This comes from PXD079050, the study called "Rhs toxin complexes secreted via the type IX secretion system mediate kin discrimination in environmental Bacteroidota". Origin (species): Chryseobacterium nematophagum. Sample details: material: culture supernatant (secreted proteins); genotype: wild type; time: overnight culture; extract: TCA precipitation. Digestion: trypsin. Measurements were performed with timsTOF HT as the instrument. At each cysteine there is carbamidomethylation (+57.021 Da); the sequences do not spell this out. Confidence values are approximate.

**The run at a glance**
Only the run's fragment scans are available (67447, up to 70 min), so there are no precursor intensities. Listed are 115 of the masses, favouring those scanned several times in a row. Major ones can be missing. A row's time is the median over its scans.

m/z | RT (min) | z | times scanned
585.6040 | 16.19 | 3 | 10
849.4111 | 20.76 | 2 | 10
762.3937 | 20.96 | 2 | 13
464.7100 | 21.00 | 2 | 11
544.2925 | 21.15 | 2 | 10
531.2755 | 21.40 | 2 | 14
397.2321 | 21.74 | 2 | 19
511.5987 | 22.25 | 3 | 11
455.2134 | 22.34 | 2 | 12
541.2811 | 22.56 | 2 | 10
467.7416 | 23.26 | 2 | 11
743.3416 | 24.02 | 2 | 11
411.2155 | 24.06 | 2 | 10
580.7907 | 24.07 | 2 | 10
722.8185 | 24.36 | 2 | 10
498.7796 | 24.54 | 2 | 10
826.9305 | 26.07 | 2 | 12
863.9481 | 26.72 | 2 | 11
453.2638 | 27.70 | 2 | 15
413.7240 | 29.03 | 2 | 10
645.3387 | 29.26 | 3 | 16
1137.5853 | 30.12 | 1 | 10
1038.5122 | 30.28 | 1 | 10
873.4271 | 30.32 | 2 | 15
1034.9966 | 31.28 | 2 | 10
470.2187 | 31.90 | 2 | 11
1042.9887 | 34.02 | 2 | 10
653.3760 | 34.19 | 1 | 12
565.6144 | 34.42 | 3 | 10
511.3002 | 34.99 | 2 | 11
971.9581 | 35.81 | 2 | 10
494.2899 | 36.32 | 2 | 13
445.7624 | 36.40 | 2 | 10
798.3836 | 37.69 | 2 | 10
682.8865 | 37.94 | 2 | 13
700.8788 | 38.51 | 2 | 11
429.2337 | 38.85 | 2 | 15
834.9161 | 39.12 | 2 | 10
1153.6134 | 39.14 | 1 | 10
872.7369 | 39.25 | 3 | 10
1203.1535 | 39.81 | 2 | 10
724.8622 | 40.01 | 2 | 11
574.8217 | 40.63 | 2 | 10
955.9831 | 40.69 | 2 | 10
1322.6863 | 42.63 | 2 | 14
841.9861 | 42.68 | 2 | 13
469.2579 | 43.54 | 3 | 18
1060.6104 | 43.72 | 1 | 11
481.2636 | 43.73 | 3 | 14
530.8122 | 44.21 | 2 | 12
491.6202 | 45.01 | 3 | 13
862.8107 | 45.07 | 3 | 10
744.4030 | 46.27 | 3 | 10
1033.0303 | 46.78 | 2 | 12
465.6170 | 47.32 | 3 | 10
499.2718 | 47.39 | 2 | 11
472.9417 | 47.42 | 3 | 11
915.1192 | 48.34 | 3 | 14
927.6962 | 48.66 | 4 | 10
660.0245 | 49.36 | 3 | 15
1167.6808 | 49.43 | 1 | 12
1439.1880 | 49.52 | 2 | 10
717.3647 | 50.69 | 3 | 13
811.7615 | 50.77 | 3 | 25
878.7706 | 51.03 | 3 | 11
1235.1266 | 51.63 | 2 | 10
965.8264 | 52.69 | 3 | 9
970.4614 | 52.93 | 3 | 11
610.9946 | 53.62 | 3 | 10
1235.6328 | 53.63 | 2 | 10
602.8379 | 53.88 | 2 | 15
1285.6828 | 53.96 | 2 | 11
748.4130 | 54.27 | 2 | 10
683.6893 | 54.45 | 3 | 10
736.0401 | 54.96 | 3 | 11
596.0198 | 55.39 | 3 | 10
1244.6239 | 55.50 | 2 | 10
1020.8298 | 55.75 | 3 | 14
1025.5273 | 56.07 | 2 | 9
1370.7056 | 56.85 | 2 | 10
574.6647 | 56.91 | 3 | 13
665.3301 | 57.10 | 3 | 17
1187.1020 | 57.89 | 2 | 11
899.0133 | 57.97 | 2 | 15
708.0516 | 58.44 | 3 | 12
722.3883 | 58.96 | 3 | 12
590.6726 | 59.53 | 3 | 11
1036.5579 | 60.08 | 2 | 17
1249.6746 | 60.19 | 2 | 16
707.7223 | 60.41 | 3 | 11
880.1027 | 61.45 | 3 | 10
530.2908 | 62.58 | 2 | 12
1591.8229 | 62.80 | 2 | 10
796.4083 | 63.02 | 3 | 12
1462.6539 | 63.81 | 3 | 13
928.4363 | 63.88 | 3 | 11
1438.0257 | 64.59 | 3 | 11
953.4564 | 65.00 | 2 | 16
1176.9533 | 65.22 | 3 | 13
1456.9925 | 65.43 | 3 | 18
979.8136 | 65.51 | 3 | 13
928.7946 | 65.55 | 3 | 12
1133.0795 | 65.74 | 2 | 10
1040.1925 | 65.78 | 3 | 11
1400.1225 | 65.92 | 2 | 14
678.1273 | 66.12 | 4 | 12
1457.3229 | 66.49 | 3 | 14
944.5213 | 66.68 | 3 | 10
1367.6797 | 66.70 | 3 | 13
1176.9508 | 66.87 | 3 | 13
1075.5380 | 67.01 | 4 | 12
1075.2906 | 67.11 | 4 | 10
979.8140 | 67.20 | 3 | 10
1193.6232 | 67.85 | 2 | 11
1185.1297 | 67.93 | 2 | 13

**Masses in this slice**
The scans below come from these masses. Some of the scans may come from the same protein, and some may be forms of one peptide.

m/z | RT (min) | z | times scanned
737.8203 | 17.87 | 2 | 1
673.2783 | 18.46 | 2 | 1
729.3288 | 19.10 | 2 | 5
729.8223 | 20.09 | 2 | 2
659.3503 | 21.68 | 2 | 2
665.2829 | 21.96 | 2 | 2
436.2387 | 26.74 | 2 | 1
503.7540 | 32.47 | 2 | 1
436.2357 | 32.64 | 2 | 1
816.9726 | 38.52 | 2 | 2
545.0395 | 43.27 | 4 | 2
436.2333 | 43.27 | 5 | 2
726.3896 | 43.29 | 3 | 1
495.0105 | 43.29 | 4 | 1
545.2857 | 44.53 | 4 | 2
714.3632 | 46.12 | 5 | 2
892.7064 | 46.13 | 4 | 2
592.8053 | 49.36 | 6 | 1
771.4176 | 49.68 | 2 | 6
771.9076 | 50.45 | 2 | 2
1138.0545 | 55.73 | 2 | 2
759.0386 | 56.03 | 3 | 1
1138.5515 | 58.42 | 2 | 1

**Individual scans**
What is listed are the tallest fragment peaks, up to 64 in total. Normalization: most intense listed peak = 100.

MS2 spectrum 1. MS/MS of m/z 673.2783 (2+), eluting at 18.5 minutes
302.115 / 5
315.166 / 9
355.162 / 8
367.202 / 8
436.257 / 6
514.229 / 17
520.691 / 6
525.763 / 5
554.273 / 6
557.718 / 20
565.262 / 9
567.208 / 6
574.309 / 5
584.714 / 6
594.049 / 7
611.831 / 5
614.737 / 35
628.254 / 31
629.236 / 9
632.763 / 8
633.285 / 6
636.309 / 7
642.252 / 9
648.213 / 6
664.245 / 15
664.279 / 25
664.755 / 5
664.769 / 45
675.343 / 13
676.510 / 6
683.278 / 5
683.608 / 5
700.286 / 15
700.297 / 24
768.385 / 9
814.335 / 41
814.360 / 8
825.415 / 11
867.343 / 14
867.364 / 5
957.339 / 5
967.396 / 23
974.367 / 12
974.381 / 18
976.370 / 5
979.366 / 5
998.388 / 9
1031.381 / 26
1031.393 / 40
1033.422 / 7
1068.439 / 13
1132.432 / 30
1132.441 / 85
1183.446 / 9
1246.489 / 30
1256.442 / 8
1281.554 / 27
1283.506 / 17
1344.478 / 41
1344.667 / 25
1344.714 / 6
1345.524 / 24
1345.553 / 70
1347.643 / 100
Labelled peaks: 367.202 (y(3) +GYK), 514.229 (y(4) +M(ox)), 700.297 (y(6) +AD), 814.335 (y(7) +N), 974.367 (y(8) +C), 1031.393 (y(9) +G), 1132.441 (y(10) +T), 1246.489 (y(11) +N), 315.166 (b(3) +VNT), 979.366 (b(9)), 565.262 (y(5)-CH4SO), 683.278 (y(6)-NH3), 957.339 (y(8)-NH3), 967.396 (y(9)-CH4SO), 1068.439 (y(10)-CH4SO), 557.718 (y(10)-H2O 2+), 614.737 (y(11)-H2O 2+), 355.162 (b(4)-NH3), 628.254 (b(6)-H2O), 629.236 (b(6)-NH3), 700.286 (b(7)-NH3), 664.279 (precursor-H2O 2+), 664.769 (precursor-NH3 2+), 1345.553 (precursor)
Likeliest peptide: VNTGCNADM(ox)GYK
Conf.: 99%
From: Peptidase M12A domain-containing protein (D1632_10425, A0A3M7LB54)

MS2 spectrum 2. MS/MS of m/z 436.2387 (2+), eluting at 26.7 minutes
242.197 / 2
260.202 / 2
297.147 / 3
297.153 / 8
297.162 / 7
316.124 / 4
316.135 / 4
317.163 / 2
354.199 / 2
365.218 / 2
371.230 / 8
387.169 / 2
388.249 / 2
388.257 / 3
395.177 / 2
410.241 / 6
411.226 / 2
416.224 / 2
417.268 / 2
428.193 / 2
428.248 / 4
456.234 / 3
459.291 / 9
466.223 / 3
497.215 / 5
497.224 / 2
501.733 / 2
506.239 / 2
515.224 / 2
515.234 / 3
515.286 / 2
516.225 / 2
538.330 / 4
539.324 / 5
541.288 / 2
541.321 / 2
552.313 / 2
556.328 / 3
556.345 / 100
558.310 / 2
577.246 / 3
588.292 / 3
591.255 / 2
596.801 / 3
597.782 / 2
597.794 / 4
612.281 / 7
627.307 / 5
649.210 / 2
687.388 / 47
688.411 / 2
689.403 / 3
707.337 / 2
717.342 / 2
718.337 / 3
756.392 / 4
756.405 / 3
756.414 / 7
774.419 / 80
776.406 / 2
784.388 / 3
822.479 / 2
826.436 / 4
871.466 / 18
Labelled peaks: 260.202 (y(2) +LK), 388.257 (y(3) +Q), 459.291 (y(4) +A), 556.345 (y(5) +P), 687.388 (y(6) +M), 774.419 (y(7) +S), 316.135 (b(3) +PSM), 612.281 (b(6) +PAQ), 371.230 (y(3)-NH3), 539.324 (y(5)-NH3), 756.405 (y(7)-H2O), 395.177 (b(4)-H2O), 387.169 (SMPA internal), 410.241 (PAQL internal)
Likeliest peptide: PSMPAQLK
Conf.: 99%
From: Peptidase M12A domain-containing protein (D1632_10425, A0A3M7LB54)

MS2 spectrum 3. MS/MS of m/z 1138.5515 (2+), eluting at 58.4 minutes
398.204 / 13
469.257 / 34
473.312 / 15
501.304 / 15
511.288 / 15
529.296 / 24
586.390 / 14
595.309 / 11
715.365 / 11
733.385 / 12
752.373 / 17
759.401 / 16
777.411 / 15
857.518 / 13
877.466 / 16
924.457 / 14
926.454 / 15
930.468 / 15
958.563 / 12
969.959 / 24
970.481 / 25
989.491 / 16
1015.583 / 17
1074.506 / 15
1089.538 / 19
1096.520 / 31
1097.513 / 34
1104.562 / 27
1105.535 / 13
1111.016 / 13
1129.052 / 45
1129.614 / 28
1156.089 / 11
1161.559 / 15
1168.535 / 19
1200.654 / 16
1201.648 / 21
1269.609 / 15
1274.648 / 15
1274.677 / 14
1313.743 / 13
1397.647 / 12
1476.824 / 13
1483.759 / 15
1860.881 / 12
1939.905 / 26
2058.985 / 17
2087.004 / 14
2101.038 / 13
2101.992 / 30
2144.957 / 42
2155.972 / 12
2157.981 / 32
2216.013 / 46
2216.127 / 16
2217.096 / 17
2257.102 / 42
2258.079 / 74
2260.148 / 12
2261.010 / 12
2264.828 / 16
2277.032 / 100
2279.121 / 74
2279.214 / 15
Labelled peaks: 469.257 (y(3) +FFR), 926.454 (y(7)), 1097.513 (y(9) +GN), 1168.535 (y(10) +A), 1269.609 (y(11) +T), 1860.881 (y(16)), 529.296 (b(5)), 777.411 (b(7) +TF), 2101.992 (b(19)), 2157.981 (y(19)-NH3), 398.204 (b(4)-H2O), 511.288 (b(5)-H2O), 759.401 (b(7)-H2O), 989.491 (b(9)-H2O), 1161.559 (b(11)-H2O), 501.304 (a(5))
Likeliest peptide: TNSIITFTETAGNNN(deam)DIFFR
Conf.: 40%
Other candidates: TNSIITFTETAGNN(deam)NDIFFR, 35%; TNSIITFTETAGN(deam)NNDIFFR, 5%
From: Peptidase M12A domain-containing protein (D1632_10425, A0A3M7LB54)

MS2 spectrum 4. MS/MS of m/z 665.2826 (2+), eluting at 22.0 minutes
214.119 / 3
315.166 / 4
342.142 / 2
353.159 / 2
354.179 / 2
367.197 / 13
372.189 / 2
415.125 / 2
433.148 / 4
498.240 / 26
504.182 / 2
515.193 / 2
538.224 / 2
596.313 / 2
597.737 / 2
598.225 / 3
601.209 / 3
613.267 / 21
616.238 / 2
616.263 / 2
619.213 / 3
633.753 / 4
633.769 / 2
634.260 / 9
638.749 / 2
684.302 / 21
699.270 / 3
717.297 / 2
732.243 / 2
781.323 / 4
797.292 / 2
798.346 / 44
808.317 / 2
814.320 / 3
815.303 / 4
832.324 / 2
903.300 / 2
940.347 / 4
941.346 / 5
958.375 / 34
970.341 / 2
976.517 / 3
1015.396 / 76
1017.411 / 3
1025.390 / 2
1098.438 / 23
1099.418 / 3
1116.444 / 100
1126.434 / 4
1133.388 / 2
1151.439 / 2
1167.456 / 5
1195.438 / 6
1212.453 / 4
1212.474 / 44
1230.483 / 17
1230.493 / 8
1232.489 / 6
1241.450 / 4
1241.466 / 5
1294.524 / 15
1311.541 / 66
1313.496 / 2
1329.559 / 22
Relative to scan 1, this peptide measures about 15.99 Da lighter. The peaks in common include scan 1's b(3) and y(3). Shifted by that mass: scan 1's y(4) to 498.240, y(6) to 684.302, y(7) to 798.346, y(8) to 958.375, y(9) to 1015.396.
Labelled peaks: 367.197 (y(3) +GYK), 498.240 (y(4) +M), 613.267 (y(5) +D), 684.302 (y(6) +A), 798.346 (y(7) +N), 958.375 (y(8) +C), 1015.396 (y(9) +G), 1116.444 (y(10) +T), 1230.483 (y(11) +N), 214.119 (b(2) +VN), 315.166 (b(3) +T), 372.189 (b(4) +G), 717.297 (b(7) +CNA), 832.324 (b(8) +D), 781.323 (y(7)-NH3), 941.346 (y(8)-NH3), 1098.438 (y(10)-H2O), 1099.418 (y(10)-NH3), 1212.474 (y(11)-H2O), 354.179 (b(4)-H2O), 515.193 (b(5)-NH3), 814.320 (b(8)-H2O), 815.303 (b(8)-NH3), 1329.559 (precursor), 433.148 (NTGC internal)
Likeliest peptide: VNTGCNADMGYK
Conf.: 99%
From: Peptidase M12A domain-containing protein (D1632_10425, A0A3M7LB54)

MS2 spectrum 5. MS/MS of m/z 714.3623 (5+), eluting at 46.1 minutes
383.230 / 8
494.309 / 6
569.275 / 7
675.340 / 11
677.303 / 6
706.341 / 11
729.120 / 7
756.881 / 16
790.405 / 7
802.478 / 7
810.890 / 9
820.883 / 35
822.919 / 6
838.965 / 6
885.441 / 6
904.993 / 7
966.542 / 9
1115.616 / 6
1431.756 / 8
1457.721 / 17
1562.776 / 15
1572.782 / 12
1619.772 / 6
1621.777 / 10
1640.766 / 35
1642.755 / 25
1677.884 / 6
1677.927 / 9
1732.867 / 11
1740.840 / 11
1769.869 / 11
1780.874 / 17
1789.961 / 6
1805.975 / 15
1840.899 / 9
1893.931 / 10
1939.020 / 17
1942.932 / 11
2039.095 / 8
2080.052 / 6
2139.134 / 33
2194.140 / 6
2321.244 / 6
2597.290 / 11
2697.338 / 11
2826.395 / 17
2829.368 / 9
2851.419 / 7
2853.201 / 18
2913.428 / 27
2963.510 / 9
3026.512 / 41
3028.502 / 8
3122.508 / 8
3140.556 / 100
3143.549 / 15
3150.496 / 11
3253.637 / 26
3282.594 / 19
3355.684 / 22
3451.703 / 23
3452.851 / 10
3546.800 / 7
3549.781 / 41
Labelled peaks: 706.341 (y(5)), 1780.874 (y(15)), 2080.052 (y(18) +SVI), 2321.244 (y(20) +KI), 2697.338 (y(23) +TCD), 2826.395 (y(24) +E), 2913.428 (y(25) +S), 3026.512 (y(26) +L), 3140.556 (y(27) +N), 3253.637 (y(28) +I), 3451.703 (y(30)-NH3)
Likeliest peptide: VNTINLSETCDKISVIHEIGHALGM(ox)IHEHQR
Conf.: 90%
From: Peptidase M12A domain-containing protein (D1632_10425, A0A3M7LB54)

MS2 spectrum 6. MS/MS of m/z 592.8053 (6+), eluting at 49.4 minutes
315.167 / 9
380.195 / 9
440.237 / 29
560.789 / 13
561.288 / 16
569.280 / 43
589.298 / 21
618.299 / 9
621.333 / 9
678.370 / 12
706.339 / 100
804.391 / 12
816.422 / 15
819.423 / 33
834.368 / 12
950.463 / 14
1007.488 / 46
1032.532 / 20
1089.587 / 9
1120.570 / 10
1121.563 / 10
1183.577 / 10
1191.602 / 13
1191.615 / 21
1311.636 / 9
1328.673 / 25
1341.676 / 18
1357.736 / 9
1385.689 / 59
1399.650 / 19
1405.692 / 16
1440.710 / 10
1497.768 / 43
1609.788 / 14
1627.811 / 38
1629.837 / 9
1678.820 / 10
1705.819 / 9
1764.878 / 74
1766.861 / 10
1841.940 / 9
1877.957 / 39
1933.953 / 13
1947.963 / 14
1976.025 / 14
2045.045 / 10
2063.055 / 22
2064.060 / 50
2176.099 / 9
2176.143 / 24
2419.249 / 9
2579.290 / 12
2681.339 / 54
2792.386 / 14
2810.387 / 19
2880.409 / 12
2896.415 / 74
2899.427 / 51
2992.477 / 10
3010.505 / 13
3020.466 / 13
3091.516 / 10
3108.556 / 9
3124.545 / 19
Compared with scan 5, the neutral mass is about 15.99 Da lighter. Shared peaks include scan 5's y(5). Shifted by that mass: that scan's y(15) to 1764.878, y(18) to 2064.060, y(23) to 2681.339, y(24) to 2810.387, y(26) to 3010.505.
Labelled peaks: 440.237 (y(3) +HQR), 569.280 (y(4) +E), 706.339 (y(5) +H), 819.423 (y(6) +I), 950.463 (y(7) +M), 1007.488 (y(8) +G), 1120.570 (y(9) +L), 560.789 (y(9) 2+), 1191.602 (y(10) +A), 1328.673 (y(11) +H), 1385.689 (y(12) +G), 1627.811 (y(14) +EI), 1764.878 (y(15) +H), 1877.957 (y(16) +I), 2064.060 (y(18) +SV), 1032.532 (y(18) 2+), 2681.339 (y(23)), 2810.387 (y(24) +E), 1405.692 (y(24) 2+), 3010.505 (y(26) +LS), 3124.545 (y(27) +N), 315.167 (b(3) +VNT), 1311.636 (y(11)-NH3), 2792.386 (y(24)-H2O), 2880.409 (y(25)-NH3), 1440.710 (y(25)-NH3 2+), 2992.477 (y(26)-H2O), 380.195 (IHE internal), 561.288 (y(9) 2+ 13C)
Likeliest peptide: VNTINLSETCDKISVIHEIGHALGMIHEHQR
Conf.: 99%
From: Peptidase M12A domain-containing protein (D1632_10425, A0A3M7LB54)

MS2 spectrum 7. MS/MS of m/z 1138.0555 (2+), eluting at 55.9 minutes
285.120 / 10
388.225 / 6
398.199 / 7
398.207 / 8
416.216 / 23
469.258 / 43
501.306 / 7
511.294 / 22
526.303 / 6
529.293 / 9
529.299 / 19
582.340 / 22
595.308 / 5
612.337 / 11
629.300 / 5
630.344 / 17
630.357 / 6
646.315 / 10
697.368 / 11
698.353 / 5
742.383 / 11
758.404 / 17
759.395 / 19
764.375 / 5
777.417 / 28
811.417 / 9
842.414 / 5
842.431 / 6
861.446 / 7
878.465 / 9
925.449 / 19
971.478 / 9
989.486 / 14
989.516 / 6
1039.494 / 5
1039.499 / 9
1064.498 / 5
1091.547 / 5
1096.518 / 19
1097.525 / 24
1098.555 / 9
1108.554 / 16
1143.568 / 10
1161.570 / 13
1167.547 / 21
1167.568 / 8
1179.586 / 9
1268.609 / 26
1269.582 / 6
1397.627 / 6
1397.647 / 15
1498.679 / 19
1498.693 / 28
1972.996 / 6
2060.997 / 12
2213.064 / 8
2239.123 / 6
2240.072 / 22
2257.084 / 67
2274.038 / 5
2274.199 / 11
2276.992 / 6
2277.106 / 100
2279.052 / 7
Labelled peaks: 469.258 (y(3) +FFR), 582.340 (y(4) +I), 697.368 (y(5) +D), 811.417 (y(6) +N), 925.449 (y(7) +N), 1039.494 (y(8) +N), 1096.518 (y(9) +G), 1167.547 (y(10) +A), 1268.609 (y(11) +T), 1397.647 (y(12) +E), 1498.693 (y(13) +T), 1972.996 (y(17)), 416.216 (b(4)), 529.299 (b(5) +I), 630.344 (b(6) +T), 777.417 (b(7) +F), 878.465 (b(8) +T), 1108.554 (b(10) +ET), 1179.586 (b(11) +A), 285.120 (b(3)-H2O), 398.207 (b(4)-H2O), 511.294 (b(5)-H2O), 612.337 (b(6)-H2O), 759.395 (b(7)-H2O), 861.446 (b(8)-NH3), 989.486 (b(9)-H2O), 1091.547 (b(10)-NH3), 1161.570 (b(11)-H2O), 501.306 (a(5)), 1097.525 (y(9) 13C)
Likeliest peptide: TNSIITFTETAGNNNDIFFR
Conf.: 99%
From: Peptidase M12A domain-containing protein (D1632_10425, A0A3M7LB54)

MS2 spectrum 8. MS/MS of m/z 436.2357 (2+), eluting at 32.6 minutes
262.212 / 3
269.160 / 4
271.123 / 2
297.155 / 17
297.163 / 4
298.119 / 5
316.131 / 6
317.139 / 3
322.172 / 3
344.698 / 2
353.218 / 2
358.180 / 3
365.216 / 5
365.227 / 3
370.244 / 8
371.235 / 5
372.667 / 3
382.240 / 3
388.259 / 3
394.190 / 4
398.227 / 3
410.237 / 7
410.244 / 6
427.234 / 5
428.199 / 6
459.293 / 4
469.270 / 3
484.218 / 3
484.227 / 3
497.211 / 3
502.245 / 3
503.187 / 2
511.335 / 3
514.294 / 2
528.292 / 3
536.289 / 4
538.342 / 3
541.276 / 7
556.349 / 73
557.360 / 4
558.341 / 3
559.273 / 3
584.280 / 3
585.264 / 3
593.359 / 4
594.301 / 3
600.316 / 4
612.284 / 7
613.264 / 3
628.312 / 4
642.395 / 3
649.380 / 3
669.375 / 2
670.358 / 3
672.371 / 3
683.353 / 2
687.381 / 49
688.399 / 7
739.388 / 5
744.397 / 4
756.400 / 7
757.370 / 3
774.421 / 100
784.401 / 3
The same precursor as scan 2, but 6 min later. Shared peaks include scan 2's b(3), b(6), y(3), y(4), y(5), y(6) and y(7).
Labelled peaks: 388.259 (y(3) +QLK), 459.293 (y(4) +A), 556.349 (y(5) +P), 687.381 (y(6) +M), 774.421 (y(7) +S), 316.131 (b(3) +PSM), 484.218 (b(5) +PA), 612.284 (b(6) +Q), 370.244 (y(3)-H2O), 371.235 (y(3)-NH3), 670.358 (y(6)-NH3), 756.400 (y(7)-H2O), 298.119 (b(3)-H2O), 427.234 (precursor-H2O 2+), 297.155 (PAQ internal), 428.199 (MPAQ internal)
Likeliest peptide: PSMPAQLK
Conf.: 99%
From: Peptidase M12A domain-containing protein (D1632_10425, A0A3M7LB54)

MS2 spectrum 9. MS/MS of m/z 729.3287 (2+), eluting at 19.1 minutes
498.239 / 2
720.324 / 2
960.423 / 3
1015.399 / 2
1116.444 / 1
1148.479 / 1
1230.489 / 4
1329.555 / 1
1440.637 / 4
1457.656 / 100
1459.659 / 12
Relative to scan 4, the neutral mass is about 128.09 Da heavier. The peaks in common include that scan's y(4), y(9), y(10) and y(11). Shifted by that mass: scan 4's b(8) to 960.423 (b(9) here).
Labelled peaks: 498.239 (y(4)), 1015.399 (y(9)), 1116.444 (y(10) +T), 1230.489 (y(11) +N), 1329.555 (y(12) +V), 960.423 (b(9)), 1148.479 (b(11) +MG), 720.324 (precursor-H2O 2+), 1457.656 (precursor)
Likeliest peptide: KVNTGCNADMGYK
Conf.: 90%
From: Peptidase M12A domain-containing protein (D1632_10425, A0A3M7LB54)

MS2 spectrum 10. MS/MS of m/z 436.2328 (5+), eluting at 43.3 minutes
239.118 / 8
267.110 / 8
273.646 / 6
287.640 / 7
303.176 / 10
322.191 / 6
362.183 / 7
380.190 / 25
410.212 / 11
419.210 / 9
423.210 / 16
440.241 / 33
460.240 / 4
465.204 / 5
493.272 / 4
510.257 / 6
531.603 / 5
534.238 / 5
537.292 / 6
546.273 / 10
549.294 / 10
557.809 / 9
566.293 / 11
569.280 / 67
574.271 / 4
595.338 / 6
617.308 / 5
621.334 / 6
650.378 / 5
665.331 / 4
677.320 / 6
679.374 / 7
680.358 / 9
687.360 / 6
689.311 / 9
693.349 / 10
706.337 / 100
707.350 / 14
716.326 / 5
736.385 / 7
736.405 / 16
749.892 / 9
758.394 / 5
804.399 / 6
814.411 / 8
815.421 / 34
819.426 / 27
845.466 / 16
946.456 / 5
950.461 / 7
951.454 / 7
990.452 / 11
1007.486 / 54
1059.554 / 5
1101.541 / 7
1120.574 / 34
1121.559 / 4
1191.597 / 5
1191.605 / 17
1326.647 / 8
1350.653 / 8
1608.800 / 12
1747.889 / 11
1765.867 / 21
Against scan 6, the neutral mass is about 1374.66 Da lighter. Recurring here: scan 6's y(3), y(4), y(5), y(6), y(7), y(8), y(9) and y(10).
Labelled peaks: 303.176 (y(2) +QR), 440.241 (y(3) +H), 569.280 (y(4) +E), 706.337 (y(5) +H), 819.426 (y(6) +I), 410.212 (y(6) 2+), 950.461 (y(7) +M), 1007.486 (y(8) +G), 1120.574 (y(9) +L), 1191.605 (y(10) +A), 693.349 (y(12) 2+ +GH), 749.892 (y(13) 2+ +I), 814.411 (y(14) 2+ +E), 679.374 (b(6)), 736.405 (b(14) 2+), 423.210 (y(3)-NH3), 689.311 (y(5)-NH3), 990.452 (y(8)-NH3), 267.110 (HE internal), 362.183 (IHE-H2O internal), 380.190 (IHE internal)
Likeliest peptide: ISVIHEIGHALGMIHEHQR
Conf.: 99%
From: Peptidase M12A domain-containing protein (D1632_10425, A0A3M7LB54)

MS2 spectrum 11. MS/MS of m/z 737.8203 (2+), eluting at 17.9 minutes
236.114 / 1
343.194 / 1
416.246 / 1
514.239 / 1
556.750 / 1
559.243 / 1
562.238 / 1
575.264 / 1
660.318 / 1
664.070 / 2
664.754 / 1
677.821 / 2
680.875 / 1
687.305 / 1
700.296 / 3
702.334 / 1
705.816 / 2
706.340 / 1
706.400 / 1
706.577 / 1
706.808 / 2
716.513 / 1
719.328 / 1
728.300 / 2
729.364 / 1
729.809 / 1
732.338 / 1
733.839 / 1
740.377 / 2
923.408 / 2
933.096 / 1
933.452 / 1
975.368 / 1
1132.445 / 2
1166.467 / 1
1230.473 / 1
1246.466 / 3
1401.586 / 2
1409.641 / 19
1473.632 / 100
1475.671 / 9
Labelled peaks: nothing assigned
Likeliest peptide: unknown

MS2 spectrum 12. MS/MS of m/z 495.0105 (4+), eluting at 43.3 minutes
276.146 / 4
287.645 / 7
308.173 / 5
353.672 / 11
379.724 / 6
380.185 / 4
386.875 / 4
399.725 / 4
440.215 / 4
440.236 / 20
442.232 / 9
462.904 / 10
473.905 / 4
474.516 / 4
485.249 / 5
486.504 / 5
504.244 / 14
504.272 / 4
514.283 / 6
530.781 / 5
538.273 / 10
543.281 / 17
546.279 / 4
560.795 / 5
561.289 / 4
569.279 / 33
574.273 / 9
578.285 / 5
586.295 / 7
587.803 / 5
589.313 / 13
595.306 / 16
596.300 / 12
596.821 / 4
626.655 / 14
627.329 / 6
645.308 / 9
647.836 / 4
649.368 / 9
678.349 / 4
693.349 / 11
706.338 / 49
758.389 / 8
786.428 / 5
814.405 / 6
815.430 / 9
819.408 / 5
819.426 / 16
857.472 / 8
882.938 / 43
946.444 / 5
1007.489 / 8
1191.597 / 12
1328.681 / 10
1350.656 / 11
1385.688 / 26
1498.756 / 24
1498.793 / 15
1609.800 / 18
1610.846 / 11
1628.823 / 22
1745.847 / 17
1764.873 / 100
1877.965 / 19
Against scan 10, the neutral mass is about 200.11 Da lighter. Shared peaks include that scan's y(3), y(4), y(5), y(6), y(8), y(10), y(12) 2+ and y(14) 2+.
Labelled peaks: 440.236 (y(3) +HQR), 569.279 (y(4) +E), 706.338 (y(5) +H), 353.672 (y(5) 2+), 819.426 (y(6) +I), 1007.489 (y(8) +GM), 504.244 (y(8) 2+), 560.795 (y(9) 2+ +L), 1191.597 (y(10) +A), 596.300 (y(10) 2+), 1328.681 (y(11) +H), 1385.688 (y(12) +G), 693.349 (y(12) 2+), 1498.756 (y(13) +I), 814.405 (y(14) 2+ +E), 543.281 (y(14) 3+), 1764.873 (y(15) +H), 882.938 (y(15) 2+), 1877.965 (y(16) +I), 626.655 (y(16) 3+), 649.368 (b(6)), 786.428 (b(7) +H), 857.472 (b(8) +A), 514.283 (b(10) 2+ +LG), 386.875 (b(11) 3+ +M), 587.803 (y(10)-NH3 2+), 1609.800 (y(14)-H2O), 308.173 (IGH internal)
Likeliest peptide: VIHEIGHALGMIHEHQR
Conf.: 99%
From: Peptidase M12A domain-containing protein (D1632_10425, A0A3M7LB54)

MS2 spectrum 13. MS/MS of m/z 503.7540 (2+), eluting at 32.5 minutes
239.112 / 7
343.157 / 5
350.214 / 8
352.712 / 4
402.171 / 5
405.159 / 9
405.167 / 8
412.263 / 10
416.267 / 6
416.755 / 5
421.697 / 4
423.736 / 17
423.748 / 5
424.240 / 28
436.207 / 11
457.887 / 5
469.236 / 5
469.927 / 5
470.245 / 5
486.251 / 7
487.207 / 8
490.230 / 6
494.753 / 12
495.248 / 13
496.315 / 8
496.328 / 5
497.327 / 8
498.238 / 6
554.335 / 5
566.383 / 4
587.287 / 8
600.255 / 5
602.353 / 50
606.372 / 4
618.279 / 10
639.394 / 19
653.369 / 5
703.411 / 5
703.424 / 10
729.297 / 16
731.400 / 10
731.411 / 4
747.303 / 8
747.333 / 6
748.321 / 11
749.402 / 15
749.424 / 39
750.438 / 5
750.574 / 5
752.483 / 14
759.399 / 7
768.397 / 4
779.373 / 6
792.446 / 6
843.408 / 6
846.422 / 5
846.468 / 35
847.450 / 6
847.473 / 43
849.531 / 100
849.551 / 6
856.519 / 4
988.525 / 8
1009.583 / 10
Labelled peaks: 602.353 (y(5)), 749.424 (y(6) +F), 846.468 (y(7) +P), 423.736 (y(7) 2+), 405.159 (b(3) +CPF), 618.279 (b(5) +VN), 747.303 (b(6) +E), 486.251 (y(4)-NH3), 731.411 (y(6)-H2O), 600.255 (b(5)-H2O), 729.297 (b(6)-H2O), 494.753 (precursor-H2O 2+), 495.248 (precursor-NH3 2+), 490.230 (FVNE internal), 587.287 (PFVNE internal)
Likeliest peptide: CPFVNELK
Conf.: 98%
From: Riboflavin synthase (D1632_17795, A0A3M7L860)

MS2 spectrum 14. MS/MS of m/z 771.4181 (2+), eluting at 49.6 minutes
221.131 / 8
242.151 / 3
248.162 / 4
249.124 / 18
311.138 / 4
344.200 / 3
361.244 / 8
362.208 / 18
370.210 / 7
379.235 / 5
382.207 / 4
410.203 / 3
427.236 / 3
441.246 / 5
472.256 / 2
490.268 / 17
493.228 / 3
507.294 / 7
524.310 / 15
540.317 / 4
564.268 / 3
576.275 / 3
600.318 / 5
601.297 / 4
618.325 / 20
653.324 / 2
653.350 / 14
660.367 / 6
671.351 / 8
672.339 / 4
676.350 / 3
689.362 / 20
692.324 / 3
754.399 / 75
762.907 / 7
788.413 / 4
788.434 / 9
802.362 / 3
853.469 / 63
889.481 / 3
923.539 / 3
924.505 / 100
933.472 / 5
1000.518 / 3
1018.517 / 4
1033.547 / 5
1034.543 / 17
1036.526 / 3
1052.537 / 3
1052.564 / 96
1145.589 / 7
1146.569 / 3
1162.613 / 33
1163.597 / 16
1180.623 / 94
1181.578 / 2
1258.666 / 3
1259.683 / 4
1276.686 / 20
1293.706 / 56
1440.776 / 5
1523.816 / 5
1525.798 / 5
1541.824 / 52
Labelled peaks: 248.162 (y(2) +TK), 361.244 (y(3) +I), 524.310 (y(4) +Y), 653.350 (y(5) +E), 754.399 (y(6) +T), 853.469 (y(7) +V), 427.236 (y(7) 2+), 924.505 (y(8) +A), 1052.564 (y(9) +Q), 1180.623 (y(10) +Q), 1293.706 (y(11) +I), 1440.776 (y(12) +F), 249.124 (b(2) +TF), 362.208 (b(3) +I), 490.268 (b(4) +Q), 618.325 (b(5) +Q), 689.362 (b(6) +A), 788.434 (b(7) +V), 889.481 (b(8) +T), 1018.517 (b(9) +E), 1181.578 (b(10) +Y), 1162.613 (y(10)-H2O), 1163.597 (y(10)-NH3), 1276.686 (y(11)-NH3), 344.200 (b(3)-H2O), 472.256 (b(4)-H2O), 600.318 (b(5)-H2O), 601.297 (b(5)-NH3), 671.351 (b(6)-H2O), 672.339 (b(6)-NH3), 1000.518 (b(9)-H2O), 221.131 (a(2)), 762.907 (precursor-NH3 2+), 1541.824 (precursor), 242.151 (IQ internal), 370.210 (IQQ internal), 441.246 (IQQA internal), 493.228 (VTEY internal)
Likeliest peptide: TFIQQAVTEYITK
Conf.: 99%
From: Peptidase M12A domain-containing protein (D1632_10425, A0A3M7LB54)

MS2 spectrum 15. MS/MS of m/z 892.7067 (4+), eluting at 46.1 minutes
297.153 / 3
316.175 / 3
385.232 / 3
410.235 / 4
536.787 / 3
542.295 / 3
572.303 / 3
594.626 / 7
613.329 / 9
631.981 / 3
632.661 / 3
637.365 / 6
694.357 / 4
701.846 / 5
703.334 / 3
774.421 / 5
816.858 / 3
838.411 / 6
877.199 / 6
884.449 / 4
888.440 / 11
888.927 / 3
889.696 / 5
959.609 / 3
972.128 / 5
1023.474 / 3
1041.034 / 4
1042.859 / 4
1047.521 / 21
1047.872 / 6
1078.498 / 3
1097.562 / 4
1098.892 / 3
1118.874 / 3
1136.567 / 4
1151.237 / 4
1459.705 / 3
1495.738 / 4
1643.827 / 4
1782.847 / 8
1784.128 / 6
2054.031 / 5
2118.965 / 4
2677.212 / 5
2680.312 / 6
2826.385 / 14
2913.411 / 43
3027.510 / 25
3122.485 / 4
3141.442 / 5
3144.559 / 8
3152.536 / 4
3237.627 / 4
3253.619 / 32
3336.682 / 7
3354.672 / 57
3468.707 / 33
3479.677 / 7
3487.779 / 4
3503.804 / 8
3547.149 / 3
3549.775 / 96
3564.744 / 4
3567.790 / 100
Same neutral mass as scan 5, in a different charge state and at about the same time. Shared peaks include that scan's y(24), y(25) and y(28).
Labelled peaks: 1023.474 (y(8)), 1136.567 (y(9) +L), 1643.827 (y(14)), 631.981 (y(16) 3+ +IH), 774.421 (y(20) 3+), 2826.385 (y(24)), 2913.411 (y(25) +S), 1047.521 (y(27) 3+ +NL), 3253.619 (y(28) +I), 3354.672 (y(29) +T), 3468.707 (y(30) +N), 542.295 (b(5)), 2054.031 (b(18)), 2680.312 (y(23)-NH3), 3336.682 (y(29)-H2O), 297.153 (b(3)-H2O), 410.235 (b(4)-H2O), 637.365 (b(6)-H2O), 888.440 (precursor-NH3 4+), 3567.790 (precursor)
Likeliest peptide: VNTINLSETCDKISVIHEIGHALGM(ox)IHEHQR
Conf.: 90%
From: Peptidase M12A domain-containing protein (D1632_10425, A0A3M7LB54)

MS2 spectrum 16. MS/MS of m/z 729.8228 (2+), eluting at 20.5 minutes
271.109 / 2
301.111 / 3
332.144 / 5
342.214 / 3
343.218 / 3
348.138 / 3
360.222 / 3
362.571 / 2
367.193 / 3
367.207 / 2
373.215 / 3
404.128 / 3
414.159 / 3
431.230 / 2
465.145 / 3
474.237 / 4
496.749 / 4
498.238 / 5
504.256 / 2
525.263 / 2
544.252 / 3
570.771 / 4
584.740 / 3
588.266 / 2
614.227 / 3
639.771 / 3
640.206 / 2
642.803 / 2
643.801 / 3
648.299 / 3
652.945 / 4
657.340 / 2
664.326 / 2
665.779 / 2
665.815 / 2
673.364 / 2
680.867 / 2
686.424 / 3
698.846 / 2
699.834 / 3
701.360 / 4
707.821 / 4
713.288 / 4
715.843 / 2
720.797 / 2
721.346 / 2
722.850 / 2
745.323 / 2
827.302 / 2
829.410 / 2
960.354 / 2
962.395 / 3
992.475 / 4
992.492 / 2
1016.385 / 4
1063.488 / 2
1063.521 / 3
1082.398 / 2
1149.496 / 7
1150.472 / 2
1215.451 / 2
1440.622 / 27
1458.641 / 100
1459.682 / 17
Labelled peaks: 367.193 (y(3) +GYK), 498.238 (y(4) +M), 1016.385 (y(9)), 665.779 (y(12) 2+ +VNT), 342.214 (b(3) +KVN), 1458.641 (precursor)
Likeliest peptide: KVNTGCN(deam)ADMGYK
Conf.: 30%
From: Peptidase M12A domain-containing protein (D1632_10425, A0A3M7LB54), if the peptide is right

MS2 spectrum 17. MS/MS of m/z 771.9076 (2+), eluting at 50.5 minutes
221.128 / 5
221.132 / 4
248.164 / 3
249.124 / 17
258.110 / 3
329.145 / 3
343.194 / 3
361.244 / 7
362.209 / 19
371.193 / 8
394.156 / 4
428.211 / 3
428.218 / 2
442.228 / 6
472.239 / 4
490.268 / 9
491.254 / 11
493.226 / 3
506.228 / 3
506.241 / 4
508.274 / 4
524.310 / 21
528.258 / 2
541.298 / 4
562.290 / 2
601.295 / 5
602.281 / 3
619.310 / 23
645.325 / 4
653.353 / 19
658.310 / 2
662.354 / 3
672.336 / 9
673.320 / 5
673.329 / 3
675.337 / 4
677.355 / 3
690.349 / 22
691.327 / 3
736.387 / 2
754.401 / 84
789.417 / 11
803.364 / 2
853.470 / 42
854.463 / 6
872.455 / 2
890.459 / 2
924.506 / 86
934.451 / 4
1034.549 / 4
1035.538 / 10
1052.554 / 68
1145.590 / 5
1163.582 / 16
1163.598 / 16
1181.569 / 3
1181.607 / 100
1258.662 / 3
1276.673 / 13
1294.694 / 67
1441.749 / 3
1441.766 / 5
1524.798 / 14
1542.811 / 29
Against scan 14, this peptide measures about 0.98 Da heavier. Shared peaks include that scan's b(3), y(2), y(3), y(4), y(5), y(6), y(7) and y(8). Moved by the same mass: scan 14's b(4) to 491.254, b(5) to 619.310, b(6) to 690.349, b(7) to 789.417, b(8) to 890.459.
Labelled peaks: 248.164 (y(2) +TK), 361.244 (y(3) +I), 524.310 (y(4) +Y), 653.353 (y(5) +E), 754.401 (y(6) +T), 853.470 (y(7) +V), 924.506 (y(8) +A), 1181.607 (y(10) +Q(deam)Q), 1294.694 (y(11) +I), 249.124 (b(2) +TF), 362.209 (b(3) +I), 491.254 (b(4) +Q(deam)), 619.310 (b(5) +Q), 690.349 (b(6) +A), 789.417 (b(7) +V), 890.459 (b(8) +T), 736.387 (y(6)-H2O), 1034.549 (y(9)-H2O), 1035.538 (y(9)-NH3), 1163.598 (y(10)-H2O), 1276.673 (y(11)-H2O), 601.295 (b(5)-H2O), 602.281 (b(5)-NH3), 672.336 (b(6)-H2O), 673.320 (b(6)-NH3), 872.455 (b(8)-H2O), 221.128 (a(2)), 662.354 (a(6)), 1542.811 (precursor), 258.110 (Q(deam)Q internal), 329.145 (Q(deam)QA internal), 371.193 (IQ(deam)Q internal), 428.218 (Q(deam)QAV internal), 442.228 (IQ(deam)QA internal)
Likeliest peptide: TFIQ(deam)QAVTEYITK
Conf.: 99%
From: Peptidase M12A domain-containing protein (D1632_10425, A0A3M7LB54)

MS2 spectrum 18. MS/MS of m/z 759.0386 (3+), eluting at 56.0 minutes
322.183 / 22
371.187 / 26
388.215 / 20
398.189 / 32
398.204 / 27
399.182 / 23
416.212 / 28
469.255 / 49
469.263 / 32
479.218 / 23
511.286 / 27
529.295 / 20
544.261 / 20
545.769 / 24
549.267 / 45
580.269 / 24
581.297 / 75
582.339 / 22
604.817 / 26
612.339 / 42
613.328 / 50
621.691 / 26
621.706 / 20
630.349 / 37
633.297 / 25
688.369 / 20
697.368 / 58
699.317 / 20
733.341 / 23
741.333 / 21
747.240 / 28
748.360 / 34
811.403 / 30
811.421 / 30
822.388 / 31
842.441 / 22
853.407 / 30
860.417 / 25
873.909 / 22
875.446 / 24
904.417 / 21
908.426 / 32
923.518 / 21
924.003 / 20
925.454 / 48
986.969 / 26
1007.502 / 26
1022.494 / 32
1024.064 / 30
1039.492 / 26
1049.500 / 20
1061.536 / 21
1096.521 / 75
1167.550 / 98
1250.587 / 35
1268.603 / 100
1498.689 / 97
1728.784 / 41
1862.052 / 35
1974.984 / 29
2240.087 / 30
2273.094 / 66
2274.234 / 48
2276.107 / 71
Same neutral mass as scan 7, in a different charge state and at about the same time. Shared peaks include scan 7's y(5), y(6), y(7), y(8), y(9), y(10), y(11) and y(13).
Labelled peaks: 322.183 (y(2) +FR), 469.255 (y(3) +F), 582.339 (y(4) +I), 697.368 (y(5) +D), 811.403 (y(6) +N), 925.454 (y(7) +N), 1039.492 (y(8) +N), 1096.521 (y(9) +G), 1167.550 (y(10) +A), 1268.603 (y(11) +T), 699.317 (y(12) 2+ +E), 1498.689 (y(13) +T), 873.909 (y(15) 2+ +TF), 416.212 (b(4)), 529.295 (b(5) +I), 630.349 (b(6) +T), 1007.502 (b(9) +FTE), 908.426 (y(7)-NH3), 1250.587 (y(11)-H2O), 741.333 (y(13)-NH3 2+), 1728.784 (y(15)-H2O), 398.204 (b(4)-H2O), 399.182 (b(4)-NH3), 511.286 (b(5)-H2O), 612.339 (b(6)-H2O), 613.328 (b(6)-NH3), 388.215 (a(4))
Likeliest peptide: TNSIITFTETAGNNNDIFFR
Conf.: 99%
From: Peptidase M12A domain-containing protein (D1632_10425, A0A3M7LB54)

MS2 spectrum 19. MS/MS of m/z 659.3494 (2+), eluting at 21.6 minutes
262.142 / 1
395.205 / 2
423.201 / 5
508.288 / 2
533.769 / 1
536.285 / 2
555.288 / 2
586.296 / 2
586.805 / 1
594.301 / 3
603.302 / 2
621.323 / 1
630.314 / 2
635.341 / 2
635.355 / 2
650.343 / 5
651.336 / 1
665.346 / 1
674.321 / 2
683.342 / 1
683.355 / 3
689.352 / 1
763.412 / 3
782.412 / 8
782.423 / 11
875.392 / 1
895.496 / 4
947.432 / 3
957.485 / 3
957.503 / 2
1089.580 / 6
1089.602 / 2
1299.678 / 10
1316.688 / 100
Labelled peaks: 262.142 (y(2) +DK), 555.288 (y(5) +GHV), 683.342 (y(6) +Q), 782.412 (y(7) +V), 895.496 (y(8) +I), 1089.580 (y(10) +GH), 423.201 (b(4)), 536.285 (b(5) +I), 635.355 (b(6) +V), 763.412 (b(7) +Q), 957.485 (b(9) +GH), 586.296 (b(11) 2+ +VD), 665.346 (y(6)-H2O), 594.301 (y(11)-NH3 2+), 395.205 (a(4)), 508.288 (a(5)), 650.343 (precursor-H2O 2+)
Likeliest peptide: LDGHIVQGHVDK
Conf.: 99%
From: Riboflavin synthase (D1632_17795, A0A3M7L860)

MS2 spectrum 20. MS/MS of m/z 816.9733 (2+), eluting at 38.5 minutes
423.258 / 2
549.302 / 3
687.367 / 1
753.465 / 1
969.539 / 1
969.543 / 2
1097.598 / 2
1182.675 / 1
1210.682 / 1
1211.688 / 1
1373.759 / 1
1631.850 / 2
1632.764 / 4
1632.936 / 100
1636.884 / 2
Labelled peaks: 423.258 (y(3) +YIK), 753.465 (b(7)), 969.539 (b(9) +TD), 1097.598 (b(10) +Q), 549.302 (b(10) 2+), 1210.682 (b(11) +I), 1632.936 (precursor), 1211.688 (b(11) 13C)
Likeliest peptide: VLRPSSITDQIYIK
Conf.: 90%
From: DUF1599 domain-containing protein (D1632_13850, A0A3M7L7F8)

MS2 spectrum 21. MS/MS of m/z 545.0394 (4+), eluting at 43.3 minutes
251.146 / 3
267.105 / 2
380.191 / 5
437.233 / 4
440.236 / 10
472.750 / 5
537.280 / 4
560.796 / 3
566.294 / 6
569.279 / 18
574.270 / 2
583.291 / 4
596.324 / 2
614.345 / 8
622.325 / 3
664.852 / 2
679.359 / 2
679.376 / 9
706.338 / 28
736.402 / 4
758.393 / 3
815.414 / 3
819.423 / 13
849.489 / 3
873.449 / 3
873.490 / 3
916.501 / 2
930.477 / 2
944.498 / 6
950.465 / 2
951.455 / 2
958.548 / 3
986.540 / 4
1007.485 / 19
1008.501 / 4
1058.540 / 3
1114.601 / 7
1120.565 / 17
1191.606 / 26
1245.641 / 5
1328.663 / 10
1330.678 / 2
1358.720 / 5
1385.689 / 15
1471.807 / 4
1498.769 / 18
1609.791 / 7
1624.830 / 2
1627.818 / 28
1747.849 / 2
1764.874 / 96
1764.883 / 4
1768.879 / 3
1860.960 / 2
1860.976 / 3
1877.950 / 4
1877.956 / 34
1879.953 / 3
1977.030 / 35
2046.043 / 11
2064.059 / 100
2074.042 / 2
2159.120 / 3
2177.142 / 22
Same neutral mass as scan 10, in a different charge state and at about the same time. The peaks in common include that scan's y(3), y(4), y(5), y(6), y(7), y(8), y(9) and y(10).
Labelled peaks: 440.236 (y(3) +HQR), 569.279 (y(4) +E), 706.338 (y(5) +H), 819.423 (y(6) +I), 950.465 (y(7) +M), 1007.485 (y(8) +G), 1120.565 (y(9) +L), 1191.606 (y(10) +A), 1328.663 (y(11) +H), 1385.689 (y(12) +G), 1498.769 (y(13) +I), 1627.818 (y(14) +E), 1764.874 (y(15) +H), 1877.956 (y(16) +I), 1977.030 (y(17) +V), 2064.059 (y(18) +S), 679.376 (b(6)), 849.489 (b(8) +IG), 986.540 (b(9) +H), 614.345 (b(12) 2+ +ALG), 1358.720 (b(13) +M), 1471.807 (b(14) +I), 736.402 (b(14) 2+), 1609.791 (y(14)-H2O), 1747.849 (y(15)-NH3), 930.477 (y(16)-H2O 2+), 2046.043 (y(18)-H2O), 958.548 (a(9)), 2177.142 (precursor), 380.191 (IHE internal)
Likeliest peptide: ISVIHEIGHALGMIHEHQR
Conf.: 99%
From: Peptidase M12A domain-containing protein (D1632_10425, A0A3M7LB54)

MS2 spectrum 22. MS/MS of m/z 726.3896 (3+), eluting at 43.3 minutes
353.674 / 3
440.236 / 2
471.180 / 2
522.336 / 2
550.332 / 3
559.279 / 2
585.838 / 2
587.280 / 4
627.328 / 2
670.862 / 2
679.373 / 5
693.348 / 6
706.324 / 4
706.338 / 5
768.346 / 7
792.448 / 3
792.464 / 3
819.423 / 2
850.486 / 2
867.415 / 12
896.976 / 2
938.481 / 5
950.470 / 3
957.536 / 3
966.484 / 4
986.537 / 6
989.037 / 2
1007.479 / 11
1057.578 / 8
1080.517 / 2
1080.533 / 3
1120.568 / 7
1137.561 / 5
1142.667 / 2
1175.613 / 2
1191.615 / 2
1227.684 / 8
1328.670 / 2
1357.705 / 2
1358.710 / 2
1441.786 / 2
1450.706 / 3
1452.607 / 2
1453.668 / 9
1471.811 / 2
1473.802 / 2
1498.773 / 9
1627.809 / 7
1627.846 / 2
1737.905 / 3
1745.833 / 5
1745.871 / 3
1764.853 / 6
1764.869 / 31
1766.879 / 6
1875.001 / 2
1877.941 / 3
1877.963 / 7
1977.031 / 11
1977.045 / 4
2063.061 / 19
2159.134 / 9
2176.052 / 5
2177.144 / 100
Same neutral mass as scan 21, in a different charge state and at about the same time. Shared peaks include that scan's y(9), y(10), y(11), y(13), y(14), y(15), y(16) and y(17).
Labelled peaks: 440.236 (y(3) +HQR), 706.338 (y(5) +HE), 353.674 (y(5) 2+), 819.423 (y(6) +I), 950.470 (y(7) +M), 1007.479 (y(8) +G), 1120.568 (y(9) +L), 1191.615 (y(10) +A), 1328.670 (y(11) +H), 693.348 (y(12) 2+ +G), 1498.773 (y(13) +I), 1627.809 (y(14) +E), 1764.869 (y(15) +H), 1877.963 (y(16) +I), 1977.031 (y(17) +V), 550.332 (b(5)), 679.373 (b(6) +E), 792.464 (b(7) +I), 986.537 (b(9) +GH), 1057.578 (b(10) +A), 585.838 (b(11) 2+ +L), 1227.684 (b(12) +G), 1358.710 (b(13) +M), 1471.811 (b(14) +I), 1737.905 (b(16) +HE), 1875.001 (b(17) +H), 670.862 (b(13)-H2O 2+), 2177.144 (precursor)
Likeliest peptide: ISVIHEIGHALGMIHEHQR
Conf.: 99%
From: Peptidase M12A domain-containing protein (D1632_10425, A0A3M7LB54)
Likely co-fragmented peptide: ASSAGNVVFNNSMR, charge 2, m/z 727.35; its peaks: 587.280 (b(7)), 768.346 (y(6)), 867.415 (y(7)), 966.484 (y(8)), 1080.533 (y(9))

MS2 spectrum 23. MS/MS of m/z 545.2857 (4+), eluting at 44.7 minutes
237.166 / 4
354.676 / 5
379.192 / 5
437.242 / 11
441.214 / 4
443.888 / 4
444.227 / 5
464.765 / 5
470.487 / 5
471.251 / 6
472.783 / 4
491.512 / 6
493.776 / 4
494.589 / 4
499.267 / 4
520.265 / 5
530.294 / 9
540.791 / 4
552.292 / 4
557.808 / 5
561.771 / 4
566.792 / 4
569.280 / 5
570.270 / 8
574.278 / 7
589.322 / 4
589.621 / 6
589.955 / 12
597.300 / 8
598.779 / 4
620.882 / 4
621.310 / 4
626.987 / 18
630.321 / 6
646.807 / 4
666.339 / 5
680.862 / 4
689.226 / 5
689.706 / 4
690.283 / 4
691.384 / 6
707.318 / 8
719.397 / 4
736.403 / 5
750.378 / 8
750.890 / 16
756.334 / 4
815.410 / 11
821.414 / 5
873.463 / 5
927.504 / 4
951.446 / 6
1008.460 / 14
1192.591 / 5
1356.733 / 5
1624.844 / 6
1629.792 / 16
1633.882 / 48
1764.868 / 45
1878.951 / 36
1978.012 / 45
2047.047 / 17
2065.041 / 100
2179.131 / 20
Relative to scan 22, this peptide measures about 0.97 Da heavier. Moved by the same mass: that scan's y(3) to 441.214, y(5) to 707.318, y(7) to 951.446, y(8) to 1008.460, y(10) to 1192.591.
Labelled peaks: 441.214 (y(3) +HQ(deam)R), 570.270 (y(4) +E), 707.318 (y(5) +H), 951.446 (y(7) +MI), 1008.460 (y(8) +G), 1192.591 (y(10) +AL), 443.888 (y(11) 3+ +H), 750.378 (y(13) 2+ +IG), 1878.951 (y(16) +IHE), 626.987 (y(16) 3+), 470.487 (y(16) 4+), 1978.012 (y(17) +V), 2065.041 (y(18) +S), 493.776 (b(9) 2+), 736.403 (b(14) 2+), 690.283 (y(5)-NH3), 2047.047 (y(18)-H2O), 540.791 (precursor-H2O 4+)
Likeliest peptide: ISVIHEIGHALGMIHEHQ(deam)R
Conf.: 95%
From: Peptidase M12A domain-containing protein (D1632_10425, A0A3M7LB54)

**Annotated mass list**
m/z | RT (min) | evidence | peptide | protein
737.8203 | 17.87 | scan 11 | unlabelled | -
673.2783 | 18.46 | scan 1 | VNTGCNADM(ox)GYK | Peptidase M12A domain-containing protein (A0A3M7LB54)
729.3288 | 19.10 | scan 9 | KVNTGCNADMGYK | Peptidase M12A domain-containing protein (A0A3M7LB54)
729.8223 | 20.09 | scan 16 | KVNTGCN(deam)ADMGYK (only a guess) | Peptidase M12A domain-containing protein (A0A3M7LB54), if the peptide is right
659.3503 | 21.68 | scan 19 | LDGHIVQGHVDK | Riboflavin synthase (A0A3M7L860)
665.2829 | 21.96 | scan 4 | VNTGCNADMGYK | Peptidase M12A domain-containing protein (A0A3M7LB54)
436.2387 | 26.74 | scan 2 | PSMPAQLK | Peptidase M12A domain-containing protein (A0A3M7LB54)
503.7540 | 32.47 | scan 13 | CPFVNELK | Riboflavin synthase (A0A3M7L860)
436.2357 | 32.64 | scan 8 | PSMPAQLK | Peptidase M12A domain-containing protein (A0A3M7LB54)
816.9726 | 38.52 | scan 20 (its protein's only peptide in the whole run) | VLRPSSITDQIYIK | DUF1599 domain-containing protein (A0A3M7L7F8) (rests on one peptide)
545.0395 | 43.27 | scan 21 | ISVIHEIGHALGMIHEHQR | Peptidase M12A domain-containing protein (A0A3M7LB54)
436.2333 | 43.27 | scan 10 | ISVIHEIGHALGMIHEHQR | Peptidase M12A domain-containing protein (A0A3M7LB54)
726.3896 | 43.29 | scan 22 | ISVIHEIGHALGMIHEHQR | Peptidase M12A domain-containing protein (A0A3M7LB54)
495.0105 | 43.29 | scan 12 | VIHEIGHALGMIHEHQR | Peptidase M12A domain-containing protein (A0A3M7LB54)
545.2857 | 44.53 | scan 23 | ISVIHEIGHALGMIHEHQ(deam)R | Peptidase M12A domain-containing protein (A0A3M7LB54)
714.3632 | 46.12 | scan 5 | VNTINLSETCDKISVIHEIGHALGM(ox)IHEHQR | Peptidase M12A domain-containing protein (A0A3M7LB54)
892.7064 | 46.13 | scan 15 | VNTINLSETCDKISVIHEIGHALGM(ox)IHEHQR | Peptidase M12A domain-containing protein (A0A3M7LB54)
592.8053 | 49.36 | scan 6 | VNTINLSETCDKISVIHEIGHALGMIHEHQR | Peptidase M12A domain-containing protein (A0A3M7LB54)
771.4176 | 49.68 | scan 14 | TFIQQAVTEYITK | Peptidase M12A domain-containing protein (A0A3M7LB54)
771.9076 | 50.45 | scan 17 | TFIQ(deam)QAVTEYITK | Peptidase M12A domain-containing protein (A0A3M7LB54)
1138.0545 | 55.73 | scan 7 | TNSIITFTETAGNNNDIFFR | Peptidase M12A domain-containing protein (A0A3M7LB54)
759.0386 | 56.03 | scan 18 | TNSIITFTETAGNNNDIFFR | Peptidase M12A domain-containing protein (A0A3M7LB54)
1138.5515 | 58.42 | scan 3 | TNSIITFTETAGNNN(deam)DIFFR (site uncertain) | Peptidase M12A domain-containing protein (A0A3M7LB54)

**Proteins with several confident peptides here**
- Scans 1, 2, 3, 4, 5, 6, 7, 8, 9, 10, 12, 14, 15, 17, 18, 21, 22 and 23: 8 peptides of Peptidase M12A domain-containing protein (D1632_10425, A0A3M7LB54). These scans cover residues 117-170 and 174-204 of its 610 residues. Scan 16 may belong here too.
- Scans 13 and 19: 2 peptides of Riboflavin synthase (D1632_17795, A0A3M7L860). These scans cover residues 28-35 and 92-103 of its 198 residues.